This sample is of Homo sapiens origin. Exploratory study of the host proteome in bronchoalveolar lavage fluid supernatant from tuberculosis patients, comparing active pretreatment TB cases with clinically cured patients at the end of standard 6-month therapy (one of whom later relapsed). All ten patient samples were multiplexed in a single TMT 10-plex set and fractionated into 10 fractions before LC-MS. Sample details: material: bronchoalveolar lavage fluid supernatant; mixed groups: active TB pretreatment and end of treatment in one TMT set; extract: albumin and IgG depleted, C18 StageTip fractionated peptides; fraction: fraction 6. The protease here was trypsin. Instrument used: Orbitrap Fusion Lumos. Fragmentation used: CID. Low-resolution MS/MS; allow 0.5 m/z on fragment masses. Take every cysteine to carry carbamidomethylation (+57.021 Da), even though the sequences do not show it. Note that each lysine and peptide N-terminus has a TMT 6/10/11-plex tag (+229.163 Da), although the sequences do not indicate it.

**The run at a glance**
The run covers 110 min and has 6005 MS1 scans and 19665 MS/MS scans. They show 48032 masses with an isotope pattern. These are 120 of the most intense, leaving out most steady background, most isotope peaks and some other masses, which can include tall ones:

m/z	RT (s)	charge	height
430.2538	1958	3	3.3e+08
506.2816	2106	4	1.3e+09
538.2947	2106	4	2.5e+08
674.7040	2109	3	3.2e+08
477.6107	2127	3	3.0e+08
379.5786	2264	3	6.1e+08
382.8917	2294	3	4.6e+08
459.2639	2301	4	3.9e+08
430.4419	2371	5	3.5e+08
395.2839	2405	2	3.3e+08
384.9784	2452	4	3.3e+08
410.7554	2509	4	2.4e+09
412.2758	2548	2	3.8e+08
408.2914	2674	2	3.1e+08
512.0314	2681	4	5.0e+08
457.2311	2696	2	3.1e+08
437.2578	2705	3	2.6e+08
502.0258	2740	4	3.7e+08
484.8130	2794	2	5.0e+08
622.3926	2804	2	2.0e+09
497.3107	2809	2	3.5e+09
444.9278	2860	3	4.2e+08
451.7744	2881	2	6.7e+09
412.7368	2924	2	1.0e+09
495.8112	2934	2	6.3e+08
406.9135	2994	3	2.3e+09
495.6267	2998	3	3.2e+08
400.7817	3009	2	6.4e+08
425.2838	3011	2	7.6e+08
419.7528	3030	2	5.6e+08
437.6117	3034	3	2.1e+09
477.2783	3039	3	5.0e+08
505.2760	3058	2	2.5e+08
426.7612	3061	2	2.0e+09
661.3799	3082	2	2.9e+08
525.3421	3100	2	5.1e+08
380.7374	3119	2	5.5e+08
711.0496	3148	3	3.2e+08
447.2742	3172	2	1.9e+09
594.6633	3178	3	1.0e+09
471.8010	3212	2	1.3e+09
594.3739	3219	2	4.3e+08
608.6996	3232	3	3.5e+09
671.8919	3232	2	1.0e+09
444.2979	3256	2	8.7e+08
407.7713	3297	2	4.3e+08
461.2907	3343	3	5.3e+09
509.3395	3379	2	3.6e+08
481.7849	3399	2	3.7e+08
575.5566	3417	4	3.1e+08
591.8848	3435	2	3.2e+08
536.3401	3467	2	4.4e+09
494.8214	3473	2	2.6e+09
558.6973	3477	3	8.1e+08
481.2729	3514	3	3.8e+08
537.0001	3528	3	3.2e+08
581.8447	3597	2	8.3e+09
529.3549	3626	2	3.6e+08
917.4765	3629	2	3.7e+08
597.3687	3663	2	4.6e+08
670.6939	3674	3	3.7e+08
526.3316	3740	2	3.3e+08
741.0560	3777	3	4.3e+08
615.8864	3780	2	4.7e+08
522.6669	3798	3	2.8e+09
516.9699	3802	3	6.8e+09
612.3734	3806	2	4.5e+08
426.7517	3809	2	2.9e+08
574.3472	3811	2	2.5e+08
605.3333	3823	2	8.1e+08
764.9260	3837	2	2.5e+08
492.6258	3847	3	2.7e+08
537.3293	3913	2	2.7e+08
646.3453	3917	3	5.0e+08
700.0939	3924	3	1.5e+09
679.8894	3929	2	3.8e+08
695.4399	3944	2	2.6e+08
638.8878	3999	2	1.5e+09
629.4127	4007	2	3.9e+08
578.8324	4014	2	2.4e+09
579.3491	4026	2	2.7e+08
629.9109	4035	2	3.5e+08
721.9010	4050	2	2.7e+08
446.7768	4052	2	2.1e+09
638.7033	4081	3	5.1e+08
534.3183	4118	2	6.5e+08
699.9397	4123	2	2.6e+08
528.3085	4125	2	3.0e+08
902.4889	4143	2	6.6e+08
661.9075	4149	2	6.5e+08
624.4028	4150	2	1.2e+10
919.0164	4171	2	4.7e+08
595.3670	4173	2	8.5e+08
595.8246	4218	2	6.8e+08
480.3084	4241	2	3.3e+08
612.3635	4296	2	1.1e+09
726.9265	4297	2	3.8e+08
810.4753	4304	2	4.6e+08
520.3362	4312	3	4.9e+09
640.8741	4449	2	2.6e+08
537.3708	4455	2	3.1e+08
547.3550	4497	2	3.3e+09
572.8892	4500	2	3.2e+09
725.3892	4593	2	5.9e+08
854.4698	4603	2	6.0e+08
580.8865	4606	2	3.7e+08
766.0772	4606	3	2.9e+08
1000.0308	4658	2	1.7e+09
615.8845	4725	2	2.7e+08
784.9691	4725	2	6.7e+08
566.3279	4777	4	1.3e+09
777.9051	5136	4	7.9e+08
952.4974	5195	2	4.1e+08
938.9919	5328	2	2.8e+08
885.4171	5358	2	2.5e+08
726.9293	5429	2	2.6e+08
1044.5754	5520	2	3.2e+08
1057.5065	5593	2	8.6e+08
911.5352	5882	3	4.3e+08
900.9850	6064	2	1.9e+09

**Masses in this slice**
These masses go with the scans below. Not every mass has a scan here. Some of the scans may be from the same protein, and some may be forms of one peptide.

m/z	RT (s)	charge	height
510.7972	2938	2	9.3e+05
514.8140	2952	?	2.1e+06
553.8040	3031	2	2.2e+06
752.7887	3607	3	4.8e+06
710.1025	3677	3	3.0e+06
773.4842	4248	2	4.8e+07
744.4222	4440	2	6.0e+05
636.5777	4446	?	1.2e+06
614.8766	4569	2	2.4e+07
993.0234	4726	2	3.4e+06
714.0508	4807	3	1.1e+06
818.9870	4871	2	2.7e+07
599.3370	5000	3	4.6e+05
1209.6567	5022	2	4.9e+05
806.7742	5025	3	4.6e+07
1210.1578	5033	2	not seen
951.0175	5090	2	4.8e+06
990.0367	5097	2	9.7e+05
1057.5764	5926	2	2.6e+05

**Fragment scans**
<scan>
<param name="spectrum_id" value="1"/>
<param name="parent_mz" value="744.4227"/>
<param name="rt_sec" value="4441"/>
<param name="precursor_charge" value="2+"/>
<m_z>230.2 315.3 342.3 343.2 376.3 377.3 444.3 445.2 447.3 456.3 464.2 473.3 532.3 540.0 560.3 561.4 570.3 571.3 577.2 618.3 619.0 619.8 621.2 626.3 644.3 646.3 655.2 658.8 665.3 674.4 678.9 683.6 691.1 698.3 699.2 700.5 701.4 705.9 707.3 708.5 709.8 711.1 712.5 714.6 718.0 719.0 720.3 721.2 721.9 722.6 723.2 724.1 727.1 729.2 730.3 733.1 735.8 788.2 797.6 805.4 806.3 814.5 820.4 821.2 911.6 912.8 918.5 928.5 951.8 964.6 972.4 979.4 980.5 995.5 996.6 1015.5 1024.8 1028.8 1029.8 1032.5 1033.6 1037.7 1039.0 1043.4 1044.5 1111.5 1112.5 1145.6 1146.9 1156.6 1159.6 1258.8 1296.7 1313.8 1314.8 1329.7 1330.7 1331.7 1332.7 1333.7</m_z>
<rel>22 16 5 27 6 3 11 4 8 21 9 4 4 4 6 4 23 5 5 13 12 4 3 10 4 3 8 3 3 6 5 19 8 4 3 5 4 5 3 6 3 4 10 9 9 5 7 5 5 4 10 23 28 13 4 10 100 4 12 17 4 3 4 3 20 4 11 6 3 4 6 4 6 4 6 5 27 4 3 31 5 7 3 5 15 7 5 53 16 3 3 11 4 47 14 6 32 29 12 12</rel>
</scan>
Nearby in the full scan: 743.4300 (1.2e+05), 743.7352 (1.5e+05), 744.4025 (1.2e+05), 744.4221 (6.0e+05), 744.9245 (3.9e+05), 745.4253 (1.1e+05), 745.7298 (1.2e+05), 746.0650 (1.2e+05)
Interpretation: ILNLNNISSDR - almost certain
From: BPI fold-containing family B member 1 (BPIFB1, Q8TDL5)
Assigned peaks:
- 464.2: y4
- 805.4: y7
- 918.5: y8
- 1032.5: y9
- 1145.6: y10
- 343.2: b1
- 456.3: b2
- 570.3: b3
- 683.6: b4
- 797.6: b5
- 911.6: b6
- 1024.8: b7
- 1313.8: b10
- 560.3: y5-NH3
- 674.4: y6-NH3
- 1015.5: y9-NH3
- 1296.7: b10-NH3
- 315.3: a1
- 735.8: prec-H2O++
- 571.3: b3 M+1
- 806.3: y7 M+1
- 912.8: b6 M+1
- 1033.6: y9 M+1
- 1314.8: b10 M+1

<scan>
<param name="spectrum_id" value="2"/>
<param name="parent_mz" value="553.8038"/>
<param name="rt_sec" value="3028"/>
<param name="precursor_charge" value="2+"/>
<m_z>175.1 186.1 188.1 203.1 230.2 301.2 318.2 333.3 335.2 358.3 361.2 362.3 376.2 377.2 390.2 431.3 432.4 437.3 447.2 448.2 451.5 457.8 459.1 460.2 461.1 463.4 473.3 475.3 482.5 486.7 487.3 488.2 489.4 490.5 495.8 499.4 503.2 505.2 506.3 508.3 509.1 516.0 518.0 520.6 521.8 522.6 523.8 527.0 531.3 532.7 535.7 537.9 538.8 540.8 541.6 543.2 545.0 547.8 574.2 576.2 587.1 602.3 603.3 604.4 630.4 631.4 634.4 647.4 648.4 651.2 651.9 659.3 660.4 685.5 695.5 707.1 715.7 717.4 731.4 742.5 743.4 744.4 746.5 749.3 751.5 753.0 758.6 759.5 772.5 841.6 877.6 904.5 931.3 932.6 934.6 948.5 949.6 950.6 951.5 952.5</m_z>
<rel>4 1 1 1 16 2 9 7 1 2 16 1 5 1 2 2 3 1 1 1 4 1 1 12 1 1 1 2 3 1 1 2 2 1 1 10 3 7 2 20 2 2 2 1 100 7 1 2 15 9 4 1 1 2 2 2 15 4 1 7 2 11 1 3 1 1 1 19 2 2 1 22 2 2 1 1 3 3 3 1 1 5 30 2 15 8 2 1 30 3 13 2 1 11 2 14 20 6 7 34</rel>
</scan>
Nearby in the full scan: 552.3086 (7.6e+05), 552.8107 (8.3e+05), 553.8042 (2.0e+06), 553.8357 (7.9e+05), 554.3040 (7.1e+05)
Interpretation: MVAAGICR - almost certain
From: Alcohol dehydrogenase 1C (ADH1C, P00326)
Assigned peaks:
- 175.1: y1
- 505.2: y4
- 576.2: y5
- 647.4: y6
- 746.5: y7
- 361.2: b1
- 460.2: b2
- 531.3: b3
- 602.3: b4
- 659.3: b5
- 772.5: b6
- 333.3: a1
- 432.4: a2
- 503.2: a3
- 744.4: a6
- 904.5: a7
- 545.0: prec-H2O++
- 362.3: b1 M+1
- 461.1: b2 M+1
- 506.3: y4 M+1
- 603.3: b4 M+1
- 648.4: y6 M+1
- 660.4: b5 M+1

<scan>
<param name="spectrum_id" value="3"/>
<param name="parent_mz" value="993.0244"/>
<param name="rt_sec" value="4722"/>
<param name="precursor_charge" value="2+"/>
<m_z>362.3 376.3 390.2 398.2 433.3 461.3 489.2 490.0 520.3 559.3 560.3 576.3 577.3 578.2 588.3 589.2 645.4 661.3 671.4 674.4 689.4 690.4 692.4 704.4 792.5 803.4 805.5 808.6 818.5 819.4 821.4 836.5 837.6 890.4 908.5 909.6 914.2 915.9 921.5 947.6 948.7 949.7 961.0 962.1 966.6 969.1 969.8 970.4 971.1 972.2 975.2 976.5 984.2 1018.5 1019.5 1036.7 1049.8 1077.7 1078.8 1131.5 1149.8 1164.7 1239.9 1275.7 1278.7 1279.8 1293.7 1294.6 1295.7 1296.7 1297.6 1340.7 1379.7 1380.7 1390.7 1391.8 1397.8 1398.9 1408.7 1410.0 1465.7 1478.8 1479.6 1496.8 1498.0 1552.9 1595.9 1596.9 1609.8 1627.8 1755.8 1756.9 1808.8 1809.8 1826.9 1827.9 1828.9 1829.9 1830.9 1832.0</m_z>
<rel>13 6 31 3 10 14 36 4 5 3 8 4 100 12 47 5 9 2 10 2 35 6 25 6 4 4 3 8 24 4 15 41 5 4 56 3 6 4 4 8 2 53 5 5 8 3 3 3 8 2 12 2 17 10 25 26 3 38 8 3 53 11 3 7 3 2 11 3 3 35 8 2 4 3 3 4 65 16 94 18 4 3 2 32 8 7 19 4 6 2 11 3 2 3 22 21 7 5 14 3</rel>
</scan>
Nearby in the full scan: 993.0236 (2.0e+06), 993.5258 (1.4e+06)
Interpretation: CVVTFLQSEDGSGK - almost certain
From: Hexokinase-3 (HK3, P52790)
Assigned peaks:
- 376.3: y1
- 433.3: y2
- 520.3: y3
- 577.3: y4
- 692.4: y5
- 821.4: y6
- 908.5: y7
- 1036.7: y8
- 1149.8: y9
- 1296.7: y10
- 1397.8: y11
- 1496.8: y12
- 1595.9: y13
- 390.2: b1
- 489.2: b2
- 588.3: b3
- 689.4: b4
- 836.5: b5
- 949.7: b6
- 1077.7: b7
- 1164.7: b8
- 1293.7: b9
- 1408.7: b10
- 1465.7: b11
- 1552.9: b12
- 1609.8: b13
- 559.3: y4-H2O
- 674.4: y5-H2O
- 803.4: y6-H2O
- 890.4: y7-H2O
- 1018.5: y8-H2O
- 1019.5: y8-NH3
- 1131.5: y9-H2O
- 1278.7: y10-H2O
- 1379.7: y11-H2O
- 1478.8: y12-H2O
- 671.4: b4-H2O
- 818.5: b5-H2O
- 1275.7: b9-H2O
- 1390.7: b10-H2O
- 1391.8: b10-NH3
- 362.3: a1
- 461.3: a2
- 808.6: a5
- 921.5: a6
- 560.3: a3 or y4-NH3
- 984.2: prec-H2O++
- 490.0: b2 M+1
- 578.2: y4 M+1
- 589.2: b3 M+1
- 690.4: b4 M+1
- 837.6: b5 M+1
- 909.6: y7 M+1
- 1078.8: b7 M+1
- 1294.6: b9 M+1
- 1297.6: y10 M+1
- 1398.9: y11 M+1
- 1479.6: y12-H2O M+1
- 1498.0: y12 M+1
- 1596.9: y13 M+1

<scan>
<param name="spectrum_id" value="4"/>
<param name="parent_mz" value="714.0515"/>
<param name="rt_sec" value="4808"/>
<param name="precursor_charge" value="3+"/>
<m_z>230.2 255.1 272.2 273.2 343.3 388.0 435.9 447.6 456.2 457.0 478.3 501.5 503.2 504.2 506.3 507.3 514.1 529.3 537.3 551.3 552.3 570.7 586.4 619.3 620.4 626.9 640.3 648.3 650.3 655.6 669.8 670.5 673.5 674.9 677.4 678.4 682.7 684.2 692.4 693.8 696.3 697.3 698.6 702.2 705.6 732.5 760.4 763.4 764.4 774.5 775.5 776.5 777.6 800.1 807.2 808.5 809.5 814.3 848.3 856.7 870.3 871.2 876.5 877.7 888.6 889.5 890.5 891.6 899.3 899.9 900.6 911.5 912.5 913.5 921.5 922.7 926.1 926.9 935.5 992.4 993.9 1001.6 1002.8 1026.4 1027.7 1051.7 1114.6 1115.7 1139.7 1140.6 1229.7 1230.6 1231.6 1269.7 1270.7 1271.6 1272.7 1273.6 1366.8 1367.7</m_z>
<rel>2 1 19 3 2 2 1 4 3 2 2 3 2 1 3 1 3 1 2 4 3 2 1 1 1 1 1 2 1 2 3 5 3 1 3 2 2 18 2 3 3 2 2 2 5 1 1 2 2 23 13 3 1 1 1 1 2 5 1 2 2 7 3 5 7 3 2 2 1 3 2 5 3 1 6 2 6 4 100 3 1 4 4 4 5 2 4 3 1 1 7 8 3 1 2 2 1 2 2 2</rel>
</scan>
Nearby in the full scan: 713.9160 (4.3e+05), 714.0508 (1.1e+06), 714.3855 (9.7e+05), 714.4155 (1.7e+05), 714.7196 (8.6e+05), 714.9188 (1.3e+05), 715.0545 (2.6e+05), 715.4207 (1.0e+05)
Interpretation: IWGSSQLIDHPYLEPR - almost certain
From: Serine/threonine-protein phosphatase 2A activator (PTPA, Q15257)
Assigned peaks:
- 272.2: y2
- 677.4: y5
- 774.5: y6
- 911.5: y7
- 456.2: y7++
- 1026.4: y8
- 343.3: b1
- 673.5: b4
- 888.6: b6
- 1001.6: b7
- 1114.6: b8
- 1229.7: b9
- 684.2: b10++
- 775.5: y6 M+1
- 889.5: b6 M+1
- 912.5: y7 M+1
- 1115.7: b8 M+1

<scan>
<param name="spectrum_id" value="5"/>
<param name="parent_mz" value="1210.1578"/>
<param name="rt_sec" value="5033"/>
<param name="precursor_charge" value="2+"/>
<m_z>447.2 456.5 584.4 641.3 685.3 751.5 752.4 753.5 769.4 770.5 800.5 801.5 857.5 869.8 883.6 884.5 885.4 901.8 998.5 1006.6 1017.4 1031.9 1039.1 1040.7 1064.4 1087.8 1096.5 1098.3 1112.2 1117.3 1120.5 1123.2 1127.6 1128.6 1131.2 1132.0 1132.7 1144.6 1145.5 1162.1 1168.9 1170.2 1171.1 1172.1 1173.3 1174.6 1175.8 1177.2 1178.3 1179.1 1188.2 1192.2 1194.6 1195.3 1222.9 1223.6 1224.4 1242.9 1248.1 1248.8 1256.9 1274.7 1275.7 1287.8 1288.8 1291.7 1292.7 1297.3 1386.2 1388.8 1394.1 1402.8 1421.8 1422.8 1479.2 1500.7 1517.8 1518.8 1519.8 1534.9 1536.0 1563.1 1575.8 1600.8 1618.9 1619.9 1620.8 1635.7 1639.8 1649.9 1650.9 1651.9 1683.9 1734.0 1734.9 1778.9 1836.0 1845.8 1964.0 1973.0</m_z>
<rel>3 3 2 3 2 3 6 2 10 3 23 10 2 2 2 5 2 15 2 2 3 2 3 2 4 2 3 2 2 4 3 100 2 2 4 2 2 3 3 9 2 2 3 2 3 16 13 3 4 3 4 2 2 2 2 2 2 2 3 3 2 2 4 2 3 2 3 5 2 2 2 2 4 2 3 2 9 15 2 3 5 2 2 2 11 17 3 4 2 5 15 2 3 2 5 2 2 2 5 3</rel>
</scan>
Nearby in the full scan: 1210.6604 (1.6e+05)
Interpretation: ILTQDTPEFFIDQ[+0.9840]GHAK - more likely than not; else ILTQDTPEFFIDQGHAK isolated at M+1 - less likely
From: BPI fold-containing family B member 1 (BPIFB1, Q8TDL5)
Assigned peaks (top candidate):
- 447.2: y2
- 584.4: y3
- 770.5: y5
- 1292.7: y9
- 1518.8: y11
- 1619.9: y12
- 1734.9: y13
- 1964.0: y15
- 1039.1: y16++
- 456.5: b2
- 685.3: b4
- 800.5: b5
- 1534.9: b11
- 1649.9: b12
- 1778.9: b13
- 1836.0: b14
- 1973.0: b15
- 752.4: y5-H2O
- 1128.6: y8-NH3
- 1275.7: y9-NH3
- 1845.8: y14-NH3
- 884.5: b6-NH3
- 1517.8: b11-NH3
- 801.5: b5 M+1
- 1519.8: y11 M+1
- 1620.8: y12 M+1

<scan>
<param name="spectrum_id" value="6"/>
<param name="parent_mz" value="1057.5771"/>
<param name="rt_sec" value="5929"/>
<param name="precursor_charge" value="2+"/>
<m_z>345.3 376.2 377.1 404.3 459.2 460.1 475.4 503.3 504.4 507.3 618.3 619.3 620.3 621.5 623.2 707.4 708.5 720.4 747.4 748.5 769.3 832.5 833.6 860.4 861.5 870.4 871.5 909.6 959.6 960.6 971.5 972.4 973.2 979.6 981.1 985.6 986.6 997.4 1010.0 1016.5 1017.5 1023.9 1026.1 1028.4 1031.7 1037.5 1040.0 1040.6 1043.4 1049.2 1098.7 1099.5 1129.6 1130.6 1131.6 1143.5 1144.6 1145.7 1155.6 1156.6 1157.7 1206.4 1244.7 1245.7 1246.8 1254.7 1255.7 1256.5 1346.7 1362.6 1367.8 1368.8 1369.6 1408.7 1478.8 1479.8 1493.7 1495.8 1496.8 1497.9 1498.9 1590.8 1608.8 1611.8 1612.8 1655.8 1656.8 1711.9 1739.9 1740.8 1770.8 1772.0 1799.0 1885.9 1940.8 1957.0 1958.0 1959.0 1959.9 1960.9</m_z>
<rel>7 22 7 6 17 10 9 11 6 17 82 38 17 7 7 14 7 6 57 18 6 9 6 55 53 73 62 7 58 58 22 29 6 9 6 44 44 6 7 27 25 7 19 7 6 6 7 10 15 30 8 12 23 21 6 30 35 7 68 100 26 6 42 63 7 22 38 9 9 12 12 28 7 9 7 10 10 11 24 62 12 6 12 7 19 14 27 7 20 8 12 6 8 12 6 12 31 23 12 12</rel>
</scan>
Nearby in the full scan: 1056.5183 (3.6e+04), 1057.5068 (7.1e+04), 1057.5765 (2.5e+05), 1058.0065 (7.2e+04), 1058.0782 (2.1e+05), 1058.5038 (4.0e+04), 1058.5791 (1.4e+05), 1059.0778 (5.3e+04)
Interpretation: SSVDELVGIDYSLMK - almost certain
From: Phospholipid transfer protein (PLTP, P55058)
Assigned peaks:
- 507.3: y2
- 707.4: y4
- 870.4: y5
- 985.6: y6
- 1098.7: y7
- 1155.6: y8
- 1254.7: y9
- 1367.8: y10
- 1496.8: y11
- 1611.8: y12
- 404.3: b2
- 503.3: b3
- 618.3: b4
- 747.4: b5
- 860.4: b6
- 959.6: b7
- 1016.5: b8
- 1129.6: b9
- 1244.7: b10
- 1478.8: y11-H2O
- 1479.8: y11-NH3
- 1590.8: b13-NH3
- 475.4: a3
- 832.5: a6
- 376.2: y1 or a2
- 619.3: b4 M+1
- 708.5: y4 M+1
- 748.5: b5 M+1

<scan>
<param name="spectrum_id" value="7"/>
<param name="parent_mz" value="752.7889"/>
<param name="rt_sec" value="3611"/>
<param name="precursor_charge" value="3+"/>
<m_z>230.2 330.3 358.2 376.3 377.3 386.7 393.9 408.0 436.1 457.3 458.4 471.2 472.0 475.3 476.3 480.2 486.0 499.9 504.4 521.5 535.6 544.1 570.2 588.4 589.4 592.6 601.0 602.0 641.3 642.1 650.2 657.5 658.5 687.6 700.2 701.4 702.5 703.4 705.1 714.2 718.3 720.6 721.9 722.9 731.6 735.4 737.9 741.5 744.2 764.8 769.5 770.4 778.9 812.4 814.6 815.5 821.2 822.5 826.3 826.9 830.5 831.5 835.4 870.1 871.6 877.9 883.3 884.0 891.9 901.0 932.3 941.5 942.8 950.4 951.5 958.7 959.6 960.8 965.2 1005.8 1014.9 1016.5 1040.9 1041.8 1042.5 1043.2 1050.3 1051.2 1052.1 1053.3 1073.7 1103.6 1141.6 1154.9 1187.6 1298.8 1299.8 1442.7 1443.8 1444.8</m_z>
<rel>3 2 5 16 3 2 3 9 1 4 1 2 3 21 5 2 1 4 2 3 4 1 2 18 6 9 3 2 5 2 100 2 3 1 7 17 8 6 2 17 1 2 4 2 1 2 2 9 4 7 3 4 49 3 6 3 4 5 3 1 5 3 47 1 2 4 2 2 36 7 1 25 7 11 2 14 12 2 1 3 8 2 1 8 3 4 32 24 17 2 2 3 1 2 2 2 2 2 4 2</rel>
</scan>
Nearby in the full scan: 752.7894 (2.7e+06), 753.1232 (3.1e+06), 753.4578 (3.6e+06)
Interpretation: QVKPSANDQELLVK - almost certain
From: BPI fold-containing family B member 1 (BPIFB1, Q8TDL5)
Assigned peaks:
- 376.3: y1
- 475.3: y2
- 588.4: y3
- 701.4: y4
- 830.5: y5
- 958.7: y6
- 1442.7: y11
- 721.9: y11++
- 950.4: y13++
- 814.6: b3
- 408.0: b3++
- 499.9: b5++
- 592.6: b7++
- 1298.8: b8
- 650.2: b8++
- 714.2: b9++
- 778.9: b10++
- 835.4: b11++
- 891.9: b12++
- 377.3: y1 M+1
- 476.3: y2 M+1
- 589.4: y3 M+1
- 702.5: y4 M+1
- 815.5: b3 M+1
- 831.5: y5 M+1

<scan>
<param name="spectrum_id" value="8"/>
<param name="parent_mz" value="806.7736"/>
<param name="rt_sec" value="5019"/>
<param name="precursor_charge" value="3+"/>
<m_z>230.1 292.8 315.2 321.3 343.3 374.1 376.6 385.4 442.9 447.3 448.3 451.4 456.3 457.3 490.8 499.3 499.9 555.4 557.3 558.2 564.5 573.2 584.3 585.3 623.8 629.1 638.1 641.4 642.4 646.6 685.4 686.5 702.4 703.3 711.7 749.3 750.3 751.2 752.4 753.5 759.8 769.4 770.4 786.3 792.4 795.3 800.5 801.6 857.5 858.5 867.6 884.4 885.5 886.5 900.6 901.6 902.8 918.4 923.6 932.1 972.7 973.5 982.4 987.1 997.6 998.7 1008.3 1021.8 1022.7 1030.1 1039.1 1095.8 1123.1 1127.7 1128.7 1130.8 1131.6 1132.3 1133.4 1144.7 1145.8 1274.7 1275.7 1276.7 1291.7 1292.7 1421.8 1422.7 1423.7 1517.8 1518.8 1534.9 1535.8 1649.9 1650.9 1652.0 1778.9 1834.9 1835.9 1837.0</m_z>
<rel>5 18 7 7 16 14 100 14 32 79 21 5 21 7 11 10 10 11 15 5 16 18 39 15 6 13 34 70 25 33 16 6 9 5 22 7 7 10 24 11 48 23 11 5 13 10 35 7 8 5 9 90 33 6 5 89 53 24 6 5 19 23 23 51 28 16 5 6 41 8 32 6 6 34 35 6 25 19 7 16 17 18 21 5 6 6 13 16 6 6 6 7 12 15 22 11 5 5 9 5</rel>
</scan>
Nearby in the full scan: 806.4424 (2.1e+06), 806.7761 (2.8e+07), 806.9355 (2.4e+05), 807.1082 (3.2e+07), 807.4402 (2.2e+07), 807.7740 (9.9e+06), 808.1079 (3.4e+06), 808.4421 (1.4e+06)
Interpretation: ILTQDTPEFFIDQGHAK - almost certain
From: BPI fold-containing family B member 1 (BPIFB1, Q8TDL5)
Assigned peaks:
- 447.3: y2
- 584.3: y3
- 292.8: y3++
- 641.4: y4
- 321.3: y4++
- 769.4: y5
- 385.4: y5++
- 884.4: y6
- 442.9: y6++
- 997.6: y7
- 499.3: y7++
- 1144.7: y8
- 1291.7: y9
- 646.6: y9++
- 1517.8: y11
- 759.8: y11++
- 867.6: y13++
- 982.4: y15++
- 343.3: b1
- 456.3: b2
- 557.3: b3
- 685.4: b4
- 800.5: b5
- 901.6: b6
- 1127.7: b8
- 564.5: b8++
- 1274.7: b9
- 638.1: b9++
- 1421.8: b10
- 711.7: b10++
- 1534.9: b11
- 1649.9: b12
- 1834.9: b14
- 918.4: b14++
- 752.4: y5-NH3
- 555.4: b8-H2O++
- 629.1: b9-H2O++
- 315.2: a1
- 448.3: y2 M+1
- 457.3: b2 M+1
- 558.2: b3 M+1
- 585.3: y3 M+1
- 642.4: y4 M+1
- 686.5: b4 M+1
- 753.5: y5-NH3 M+1
- 770.4: y5 M+1
- 801.6: b5 M+1
- 885.5: y6 M+1
- 998.7: y7 M+1
- 1292.7: y9 M+1
- 1518.8: y11 M+1

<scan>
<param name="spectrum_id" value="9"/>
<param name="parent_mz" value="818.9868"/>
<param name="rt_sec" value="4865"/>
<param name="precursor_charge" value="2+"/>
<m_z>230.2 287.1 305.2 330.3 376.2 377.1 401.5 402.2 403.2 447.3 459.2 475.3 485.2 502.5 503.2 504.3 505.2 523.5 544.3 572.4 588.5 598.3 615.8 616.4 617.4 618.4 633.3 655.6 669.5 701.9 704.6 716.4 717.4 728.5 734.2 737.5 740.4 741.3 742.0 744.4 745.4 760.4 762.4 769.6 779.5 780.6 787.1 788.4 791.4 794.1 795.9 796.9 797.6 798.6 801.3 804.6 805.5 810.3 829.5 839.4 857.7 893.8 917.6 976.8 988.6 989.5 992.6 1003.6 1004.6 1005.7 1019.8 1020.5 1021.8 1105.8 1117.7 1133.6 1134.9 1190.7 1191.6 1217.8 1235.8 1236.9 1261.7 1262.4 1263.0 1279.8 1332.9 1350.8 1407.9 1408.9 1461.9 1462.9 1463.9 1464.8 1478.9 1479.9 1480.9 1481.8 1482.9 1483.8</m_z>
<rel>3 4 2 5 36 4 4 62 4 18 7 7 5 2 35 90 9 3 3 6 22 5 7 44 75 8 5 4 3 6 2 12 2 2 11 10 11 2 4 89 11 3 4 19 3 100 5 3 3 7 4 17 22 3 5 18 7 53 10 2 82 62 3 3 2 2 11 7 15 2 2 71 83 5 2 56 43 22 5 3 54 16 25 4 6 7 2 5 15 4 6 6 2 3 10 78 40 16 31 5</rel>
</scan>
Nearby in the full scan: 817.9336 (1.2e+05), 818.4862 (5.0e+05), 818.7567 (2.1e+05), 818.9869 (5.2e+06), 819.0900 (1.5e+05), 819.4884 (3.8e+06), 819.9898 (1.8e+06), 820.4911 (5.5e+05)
Interpretation: GDTIQLYLGAK - almost certain
From: BPI fold-containing family B member 1 (BPIFB1, Q8TDL5)
Assigned peaks:
- 376.2: y1
- 447.3: y2
- 504.3: y3
- 617.4: y4
- 780.6: y5
- 893.8: y6
- 1021.8: y7
- 1235.8: y9
- 1350.8: y10
- 287.1: b1
- 402.2: b2
- 503.2: b3
- 616.4: b4
- 744.4: b5
- 857.7: b6
- 1020.5: b7
- 1133.6: b8
- 1190.7: b9
- 1261.7: b10
- 1004.6: y7-NH3
- 1117.7: y8-NH3
- 1217.8: y9-H2O
- 1332.9: y10-H2O
- 485.2: b3-H2O
- 598.3: b4-H2O
- 839.4: b6-H2O
- 1003.6: b7-NH3
- 475.3: a3
- 588.5: a4
- 716.4: a5
- 829.5: a6
- 992.6: a7
- 810.3: prec-H2O++
- 377.1: y1 M+1
- 403.2: b2 M+1
- 505.2: y3 M+1
- 745.4: b5 M+1
- 1005.7: y7-NH3 M+1
- 1191.6: b9 M+1
- 1236.9: y9 M+1

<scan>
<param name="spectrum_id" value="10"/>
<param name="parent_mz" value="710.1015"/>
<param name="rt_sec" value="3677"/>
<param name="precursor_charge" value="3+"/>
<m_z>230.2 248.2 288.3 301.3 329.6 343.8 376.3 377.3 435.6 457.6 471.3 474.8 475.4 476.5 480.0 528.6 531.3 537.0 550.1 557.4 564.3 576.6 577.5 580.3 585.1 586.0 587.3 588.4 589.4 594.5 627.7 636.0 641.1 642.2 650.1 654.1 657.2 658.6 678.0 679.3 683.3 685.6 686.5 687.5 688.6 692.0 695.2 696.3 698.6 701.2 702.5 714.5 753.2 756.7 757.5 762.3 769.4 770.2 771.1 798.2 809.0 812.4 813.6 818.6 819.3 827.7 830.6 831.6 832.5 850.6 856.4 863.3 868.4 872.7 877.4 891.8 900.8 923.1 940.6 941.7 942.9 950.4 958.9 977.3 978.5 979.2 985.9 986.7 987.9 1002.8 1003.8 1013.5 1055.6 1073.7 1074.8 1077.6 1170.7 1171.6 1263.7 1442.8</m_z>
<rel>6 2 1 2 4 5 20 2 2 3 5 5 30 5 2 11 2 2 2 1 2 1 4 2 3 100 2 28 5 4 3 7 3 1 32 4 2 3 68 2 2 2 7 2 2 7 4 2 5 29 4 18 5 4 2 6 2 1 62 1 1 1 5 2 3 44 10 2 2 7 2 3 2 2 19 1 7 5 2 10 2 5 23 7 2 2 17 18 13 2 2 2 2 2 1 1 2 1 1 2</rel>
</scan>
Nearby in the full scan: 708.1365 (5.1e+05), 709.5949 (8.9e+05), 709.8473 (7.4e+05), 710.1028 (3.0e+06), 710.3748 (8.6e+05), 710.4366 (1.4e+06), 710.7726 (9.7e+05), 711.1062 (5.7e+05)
Against scan 7, the neutral mass is about 128.06 Da lighter. Recurring here: scan 7's y1, y2, y3, y5 and y11. Shifted by that mass, divided by the ion's charge: scan 7's b3 to 686.5 (b2 here), b3++ to 343.8 (b2++ here), b8 to 1170.7 (b7 here), b8++ to 586.0 (b7++ here), b9++ to 650.1 (b8++ here).
Interpretation: VKPSANDQELLVK - almost certain
From: BPI fold-containing family B member 1 (BPIFB1, Q8TDL5)
Assigned peaks:
- 376.3: y1
- 475.4: y2
- 588.4: y3
- 830.6: y5
- 1073.7: y7
- 594.5: y8++
- 1442.8: y11
- 900.8: y12++
- 686.5: b2
- 343.8: b2++
- 941.7: b5
- 1055.6: b6
- 1170.7: b7
- 586.0: b7++
- 650.1: b8++
- 714.5: b9++
- 771.1: b10++
- 827.7: b11++
- 877.4: b12++
- 813.6: y5-NH3
- 940.6: y6-H2O
- 658.6: a2
- 528.6: b6++ or y7-H2O++
- 377.3: y1 M+1
- 476.5: y2 M+1
- 589.4: y3 M+1
- 687.5: b2 M+1
- 831.6: y5 M+1
- 942.9: b5 M+1
- 1074.8: y7 M+1
- 1171.6: b7 M+1

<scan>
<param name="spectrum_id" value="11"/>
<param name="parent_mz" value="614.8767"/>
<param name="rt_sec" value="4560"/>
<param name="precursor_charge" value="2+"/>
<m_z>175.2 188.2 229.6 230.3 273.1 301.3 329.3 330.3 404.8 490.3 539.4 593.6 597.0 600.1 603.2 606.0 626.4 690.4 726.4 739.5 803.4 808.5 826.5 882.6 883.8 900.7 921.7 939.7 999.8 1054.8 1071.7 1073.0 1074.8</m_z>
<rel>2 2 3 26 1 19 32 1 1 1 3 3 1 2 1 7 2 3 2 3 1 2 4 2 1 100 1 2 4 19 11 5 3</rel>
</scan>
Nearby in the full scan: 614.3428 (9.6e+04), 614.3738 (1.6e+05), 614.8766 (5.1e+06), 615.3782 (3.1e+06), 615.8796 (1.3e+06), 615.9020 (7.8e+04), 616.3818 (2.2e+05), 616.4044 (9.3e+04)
Interpretation: VPISLSIDR - almost certain
From: BPI fold-containing family B member 1 (BPIFB1, Q8TDL5)
Assigned peaks:
- 175.2: y1
- 690.4: y6
- 900.7: y8
- 329.3: b1
- 539.4: b3
- 626.4: b4
- 739.5: b5
- 826.5: b6
- 939.7: b7
- 1054.8: b8
- 882.6: y8-H2O
- 808.5: b6-H2O
- 921.7: b7-H2O
- 301.3: a1
- 606.0: prec-H2O++

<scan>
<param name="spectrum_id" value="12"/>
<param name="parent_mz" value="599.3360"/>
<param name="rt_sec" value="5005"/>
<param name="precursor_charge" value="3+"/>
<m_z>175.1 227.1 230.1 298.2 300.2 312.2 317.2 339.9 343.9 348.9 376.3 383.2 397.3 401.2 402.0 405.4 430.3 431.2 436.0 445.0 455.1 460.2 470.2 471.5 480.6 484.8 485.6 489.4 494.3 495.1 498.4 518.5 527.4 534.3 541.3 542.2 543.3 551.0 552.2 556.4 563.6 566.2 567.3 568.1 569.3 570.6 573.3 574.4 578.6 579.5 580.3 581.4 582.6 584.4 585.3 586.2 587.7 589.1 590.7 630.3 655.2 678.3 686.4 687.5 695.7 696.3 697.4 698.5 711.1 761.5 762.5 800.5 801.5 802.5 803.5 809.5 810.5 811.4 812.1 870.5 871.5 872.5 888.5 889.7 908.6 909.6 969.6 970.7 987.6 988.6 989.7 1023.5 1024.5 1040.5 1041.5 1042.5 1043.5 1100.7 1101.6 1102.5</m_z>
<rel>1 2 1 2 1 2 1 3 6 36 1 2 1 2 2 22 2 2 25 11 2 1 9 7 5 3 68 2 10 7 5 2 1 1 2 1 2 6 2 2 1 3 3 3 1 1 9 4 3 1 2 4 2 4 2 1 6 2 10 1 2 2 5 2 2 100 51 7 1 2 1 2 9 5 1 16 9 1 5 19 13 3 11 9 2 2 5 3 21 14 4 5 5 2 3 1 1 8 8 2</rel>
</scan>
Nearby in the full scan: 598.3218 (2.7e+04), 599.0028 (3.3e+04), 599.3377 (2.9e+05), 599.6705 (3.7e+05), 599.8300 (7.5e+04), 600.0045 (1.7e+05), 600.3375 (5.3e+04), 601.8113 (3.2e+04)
Interpretation: MVLLDSVLPESAHR - almost certain
From: BPI fold-containing family B member 1 (BPIFB1, Q8TDL5)
Assigned peaks:
- 383.2: y3
- 470.2: y4
- 696.3: y6
- 348.9: y6++
- 809.5: y7
- 405.4: y7++
- 908.6: y8
- 498.4: y9++
- 573.3: b3
- 686.4: b4
- 801.5: b5
- 888.5: b6
- 987.6: b7
- 494.3: b7++
- 1100.7: b8
- 551.0: b8++
- 581.4: y5-H2O
- 870.5: b6-H2O
- 969.6: b7-H2O
- 485.6: b7-H2O++
- 574.4: b3 M+1
- 687.5: b4 M+1
- 697.4: y6 M+1
- 810.5: y7 M+1
- 871.5: b6-H2O M+1
- 909.6: y8 M+1
- 970.7: b7-H2O M+1
- 988.6: b7 M+1

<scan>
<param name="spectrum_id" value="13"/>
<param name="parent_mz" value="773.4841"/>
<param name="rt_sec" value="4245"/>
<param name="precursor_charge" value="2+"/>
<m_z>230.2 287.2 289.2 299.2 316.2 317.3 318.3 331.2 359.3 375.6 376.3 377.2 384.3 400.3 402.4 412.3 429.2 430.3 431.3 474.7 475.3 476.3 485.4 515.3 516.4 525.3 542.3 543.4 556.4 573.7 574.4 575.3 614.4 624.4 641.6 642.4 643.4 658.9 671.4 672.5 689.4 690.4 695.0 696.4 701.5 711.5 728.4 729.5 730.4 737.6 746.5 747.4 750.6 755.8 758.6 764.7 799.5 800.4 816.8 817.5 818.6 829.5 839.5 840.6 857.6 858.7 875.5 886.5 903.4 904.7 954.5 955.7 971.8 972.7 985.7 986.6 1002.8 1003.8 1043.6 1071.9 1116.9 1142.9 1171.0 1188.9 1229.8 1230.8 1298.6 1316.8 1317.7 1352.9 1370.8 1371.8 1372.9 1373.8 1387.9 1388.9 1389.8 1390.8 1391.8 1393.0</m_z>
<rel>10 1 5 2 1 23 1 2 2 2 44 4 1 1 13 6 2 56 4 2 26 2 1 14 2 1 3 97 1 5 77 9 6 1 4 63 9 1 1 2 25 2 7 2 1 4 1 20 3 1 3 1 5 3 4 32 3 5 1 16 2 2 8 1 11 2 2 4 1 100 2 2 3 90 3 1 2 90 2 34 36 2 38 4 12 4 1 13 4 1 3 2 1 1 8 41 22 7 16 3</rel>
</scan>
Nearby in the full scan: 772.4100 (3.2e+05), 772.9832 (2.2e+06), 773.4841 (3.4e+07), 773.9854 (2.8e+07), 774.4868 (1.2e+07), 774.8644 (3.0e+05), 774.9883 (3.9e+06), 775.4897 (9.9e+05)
Interpretation: SLIVSQDVVK - almost certain
From: BPI fold-containing family B member 1 (BPIFB1, Q8TDL5)
Assigned peaks:
- 376.3: y1
- 475.3: y2
- 574.4: y3
- 689.4: y4
- 817.5: y5
- 904.7: y6
- 1003.8: y7
- 1116.9: y8
- 1229.8: y9
- 317.3: b1
- 430.3: b2
- 543.4: b3
- 642.4: b4
- 729.5: b5
- 857.6: b6
- 972.7: b7
- 1071.9: b8
- 799.5: y5-H2O
- 800.4: y5-NH3
- 886.5: y6-H2O
- 985.7: y7-H2O
- 412.3: b2-H2O
- 711.5: b5-H2O
- 839.5: b6-H2O
- 954.5: b7-H2O
- 289.2: a1
- 402.4: a2
- 515.3: a3
- 614.4: a4
- 764.7: prec-H2O++
- 377.2: y1 M+1
- 431.3: b2 M+1
- 476.3: y2 M+1
- 575.3: y3 M+1
- 643.4: b4 M+1
- 690.4: y4 M+1
- 730.4: b5 M+1
- 818.6: y5 M+1
- 858.7: b6 M+1
- 1230.8: y9 M+1

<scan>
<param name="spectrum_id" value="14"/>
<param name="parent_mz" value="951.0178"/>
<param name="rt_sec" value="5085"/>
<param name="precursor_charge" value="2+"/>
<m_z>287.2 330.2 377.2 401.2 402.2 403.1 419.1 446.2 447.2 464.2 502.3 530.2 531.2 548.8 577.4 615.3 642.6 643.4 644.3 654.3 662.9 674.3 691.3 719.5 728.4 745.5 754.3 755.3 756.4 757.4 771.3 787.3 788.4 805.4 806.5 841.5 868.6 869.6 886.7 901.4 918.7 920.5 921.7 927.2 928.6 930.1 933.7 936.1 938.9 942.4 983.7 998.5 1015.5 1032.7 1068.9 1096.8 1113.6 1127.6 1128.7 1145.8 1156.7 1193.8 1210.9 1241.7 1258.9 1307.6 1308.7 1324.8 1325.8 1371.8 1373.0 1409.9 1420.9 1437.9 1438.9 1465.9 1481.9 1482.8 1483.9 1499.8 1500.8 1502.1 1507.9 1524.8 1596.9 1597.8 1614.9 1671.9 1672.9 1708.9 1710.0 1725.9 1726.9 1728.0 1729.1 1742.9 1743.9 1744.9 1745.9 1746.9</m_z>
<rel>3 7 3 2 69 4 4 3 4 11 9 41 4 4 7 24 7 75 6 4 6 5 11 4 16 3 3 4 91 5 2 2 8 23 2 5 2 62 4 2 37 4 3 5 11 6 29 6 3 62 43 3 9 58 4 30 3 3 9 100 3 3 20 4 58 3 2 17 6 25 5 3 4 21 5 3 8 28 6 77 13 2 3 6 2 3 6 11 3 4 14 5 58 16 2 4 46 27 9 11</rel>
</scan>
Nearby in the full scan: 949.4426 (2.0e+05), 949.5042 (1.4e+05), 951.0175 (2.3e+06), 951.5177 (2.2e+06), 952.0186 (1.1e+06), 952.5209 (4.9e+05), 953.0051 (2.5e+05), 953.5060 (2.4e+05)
Relative to scan 1, this peptide measures about 413.19 Da heavier. The peaks in common include that scan's y4, y7, y8, y9 and y10. Shifted by that mass: scan 1's b1 to 756.4 (b5 here), b2 to 869.6 (b6 here), b3 to 983.7 (b7 here), b4 to 1096.8 (b8 here), b5 to 1210.9 (b9 here).
Interpretation: GDQLILNLNNISSDR - almost certain
From: BPI fold-containing family B member 1 (BPIFB1, Q8TDL5)
Assigned peaks:
- 377.2: y3
- 464.2: y4
- 577.4: y5
- 691.3: y6
- 805.4: y7
- 918.7: y8
- 1032.7: y9
- 1145.8: y10
- 1258.9: y11
- 1371.8: y12
- 1499.8: y13
- 1614.9: y14
- 287.2: b1
- 402.2: b2
- 530.2: b3
- 643.4: b4
- 756.4: b5
- 869.6: b6
- 983.7: b7
- 1096.8: b8
- 1210.9: b9
- 1324.8: b10
- 1437.9: b11
- 1524.8: b12
- 1726.9: b14
- 446.2: y4-H2O
- 447.2: y4-NH3
- 674.3: y6-NH3
- 788.4: y7-NH3
- 1015.5: y9-NH3
- 1127.6: y10-H2O
- 1128.7: y10-NH3
- 1241.7: y11-NH3
- 1481.9: y13-H2O
- 1482.8: y13-NH3
- 1596.9: y14-H2O
- 1597.8: y14-NH3
- 1193.8: b9-NH3
- 1307.6: b10-NH3
- 1420.9: b11-NH3
- 1507.9: b12-NH3
- 1708.9: b14-H2O
- 1710.0: b14-NH3
- 502.3: a3
- 615.3: a4
- 728.4: a5
- 841.5: a6
- 1409.9: a11
- 942.4: prec-H2O++
- 403.1: b2 M+1
- 531.2: b3 M+1
- 644.3: b4 M+1
- 757.4: b5 M+1
- 806.5: y7 M+1
- 1308.7: b10-NH3 M+1
- 1325.8: b10 M+1
- 1373.0: y12 M+1
- 1438.9: b11 M+1
- 1483.9: y13-NH3 M+1
- 1500.8: y13 M+1
- 1728.0: b14 M+1

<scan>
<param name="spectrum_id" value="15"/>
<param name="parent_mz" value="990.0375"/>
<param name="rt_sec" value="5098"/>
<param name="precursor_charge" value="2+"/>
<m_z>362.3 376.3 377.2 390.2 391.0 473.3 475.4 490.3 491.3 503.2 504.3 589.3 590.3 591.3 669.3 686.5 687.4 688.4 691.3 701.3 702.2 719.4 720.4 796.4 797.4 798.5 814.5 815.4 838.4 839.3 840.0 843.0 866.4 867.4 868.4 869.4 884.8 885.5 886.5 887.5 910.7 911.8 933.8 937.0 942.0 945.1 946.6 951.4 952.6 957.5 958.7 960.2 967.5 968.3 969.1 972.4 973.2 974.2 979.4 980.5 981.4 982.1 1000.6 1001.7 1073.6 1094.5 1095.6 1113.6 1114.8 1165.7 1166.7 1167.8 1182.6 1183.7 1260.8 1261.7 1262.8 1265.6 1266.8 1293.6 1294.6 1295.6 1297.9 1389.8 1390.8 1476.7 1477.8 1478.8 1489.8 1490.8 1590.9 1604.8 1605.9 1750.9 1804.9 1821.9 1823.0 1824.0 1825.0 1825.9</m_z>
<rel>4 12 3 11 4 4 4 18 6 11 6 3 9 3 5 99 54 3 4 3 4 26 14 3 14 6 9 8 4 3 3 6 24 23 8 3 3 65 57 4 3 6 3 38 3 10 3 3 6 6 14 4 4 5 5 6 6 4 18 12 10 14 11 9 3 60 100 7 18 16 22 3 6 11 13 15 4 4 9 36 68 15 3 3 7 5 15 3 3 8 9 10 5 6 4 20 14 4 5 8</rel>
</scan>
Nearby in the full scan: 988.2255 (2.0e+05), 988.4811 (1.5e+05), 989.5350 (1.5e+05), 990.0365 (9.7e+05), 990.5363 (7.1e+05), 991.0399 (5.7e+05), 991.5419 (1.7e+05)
Interpretation: CLSEFLDAQPVNK - almost certain
From: Hexokinase-3 (HK3, P52790)
Assigned peaks:
- 376.3: y1
- 490.3: y2
- 589.3: y3
- 686.5: y4
- 814.5: y5
- 885.5: y6
- 1000.6: y7
- 1113.6: y8
- 1260.8: y9
- 1389.8: y10
- 1476.7: y11
- 390.2: b1
- 503.2: b2
- 590.3: b3
- 719.4: b4
- 866.4: b5
- 979.4: b6
- 1094.5: b7
- 1165.7: b8
- 1293.6: b9
- 1390.8: b10
- 1489.8: b11
- 473.3: y2-NH3
- 796.4: y5-H2O
- 797.4: y5-NH3
- 1095.6: y8-H2O
- 701.3: b4-H2O
- 362.3: a1
- 475.4: a2
- 691.3: a4
- 838.4: a5
- 1265.6: a9
- 377.2: y1 M+1
- 391.0: b1 M+1
- 491.3: y2 M+1
- 591.3: b3 M+1
- 687.4: y4 M+1
- 720.4: b4 M+1
- 798.5: y5-NH3 M+1
- 980.5: b6 M+1

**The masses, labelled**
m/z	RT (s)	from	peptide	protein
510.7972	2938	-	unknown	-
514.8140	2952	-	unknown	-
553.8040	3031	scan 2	MVAAGICR	ADH1C
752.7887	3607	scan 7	QVKPSANDQELLVK	BPIFB1
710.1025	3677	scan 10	VKPSANDQELLVK	BPIFB1
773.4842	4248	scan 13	SLIVSQDVVK	BPIFB1
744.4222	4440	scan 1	ILNLNNISSDR	BPIFB1
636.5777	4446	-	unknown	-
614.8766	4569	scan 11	VPISLSIDR	BPIFB1
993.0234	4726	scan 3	CVVTFLQSEDGSGK	HK3
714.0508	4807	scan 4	IWGSSQLIDHPYLEPR	PTPA
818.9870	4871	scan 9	GDTIQLYLGAK	BPIFB1
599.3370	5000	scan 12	MVLLDSVLPESAHR	BPIFB1
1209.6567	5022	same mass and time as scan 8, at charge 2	ILTQDTPEFFIDQGHAK	BPIFB1
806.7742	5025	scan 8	ILTQDTPEFFIDQGHAK	BPIFB1
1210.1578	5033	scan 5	ILTQDTPEFFIDQ[+0.9840]GHAK (uncertain)	BPIFB1
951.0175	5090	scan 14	GDQLILNLNNISSDR	BPIFB1
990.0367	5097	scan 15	CLSEFLDAQPVNK	HK3
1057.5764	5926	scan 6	SSVDELVGIDYSLMK	PLTP

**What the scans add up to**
- Scans 1, 5, 7, 8, 9, 10, 11, 12, 13 and 14: 9 peptides of BPI fold-containing family B member 1 (BPIFB1, Q8TDL5). These scans cover residues 98-111, 221-229, 241-251, 281-290, 303-316, 340-356 and 392-406 of its 484 residues.
- Scans 3 and 15: 2 peptides of Hexokinase-3 (HK3, P52790). These scans cover residues 146-158 and 892-905 of its 923 residues.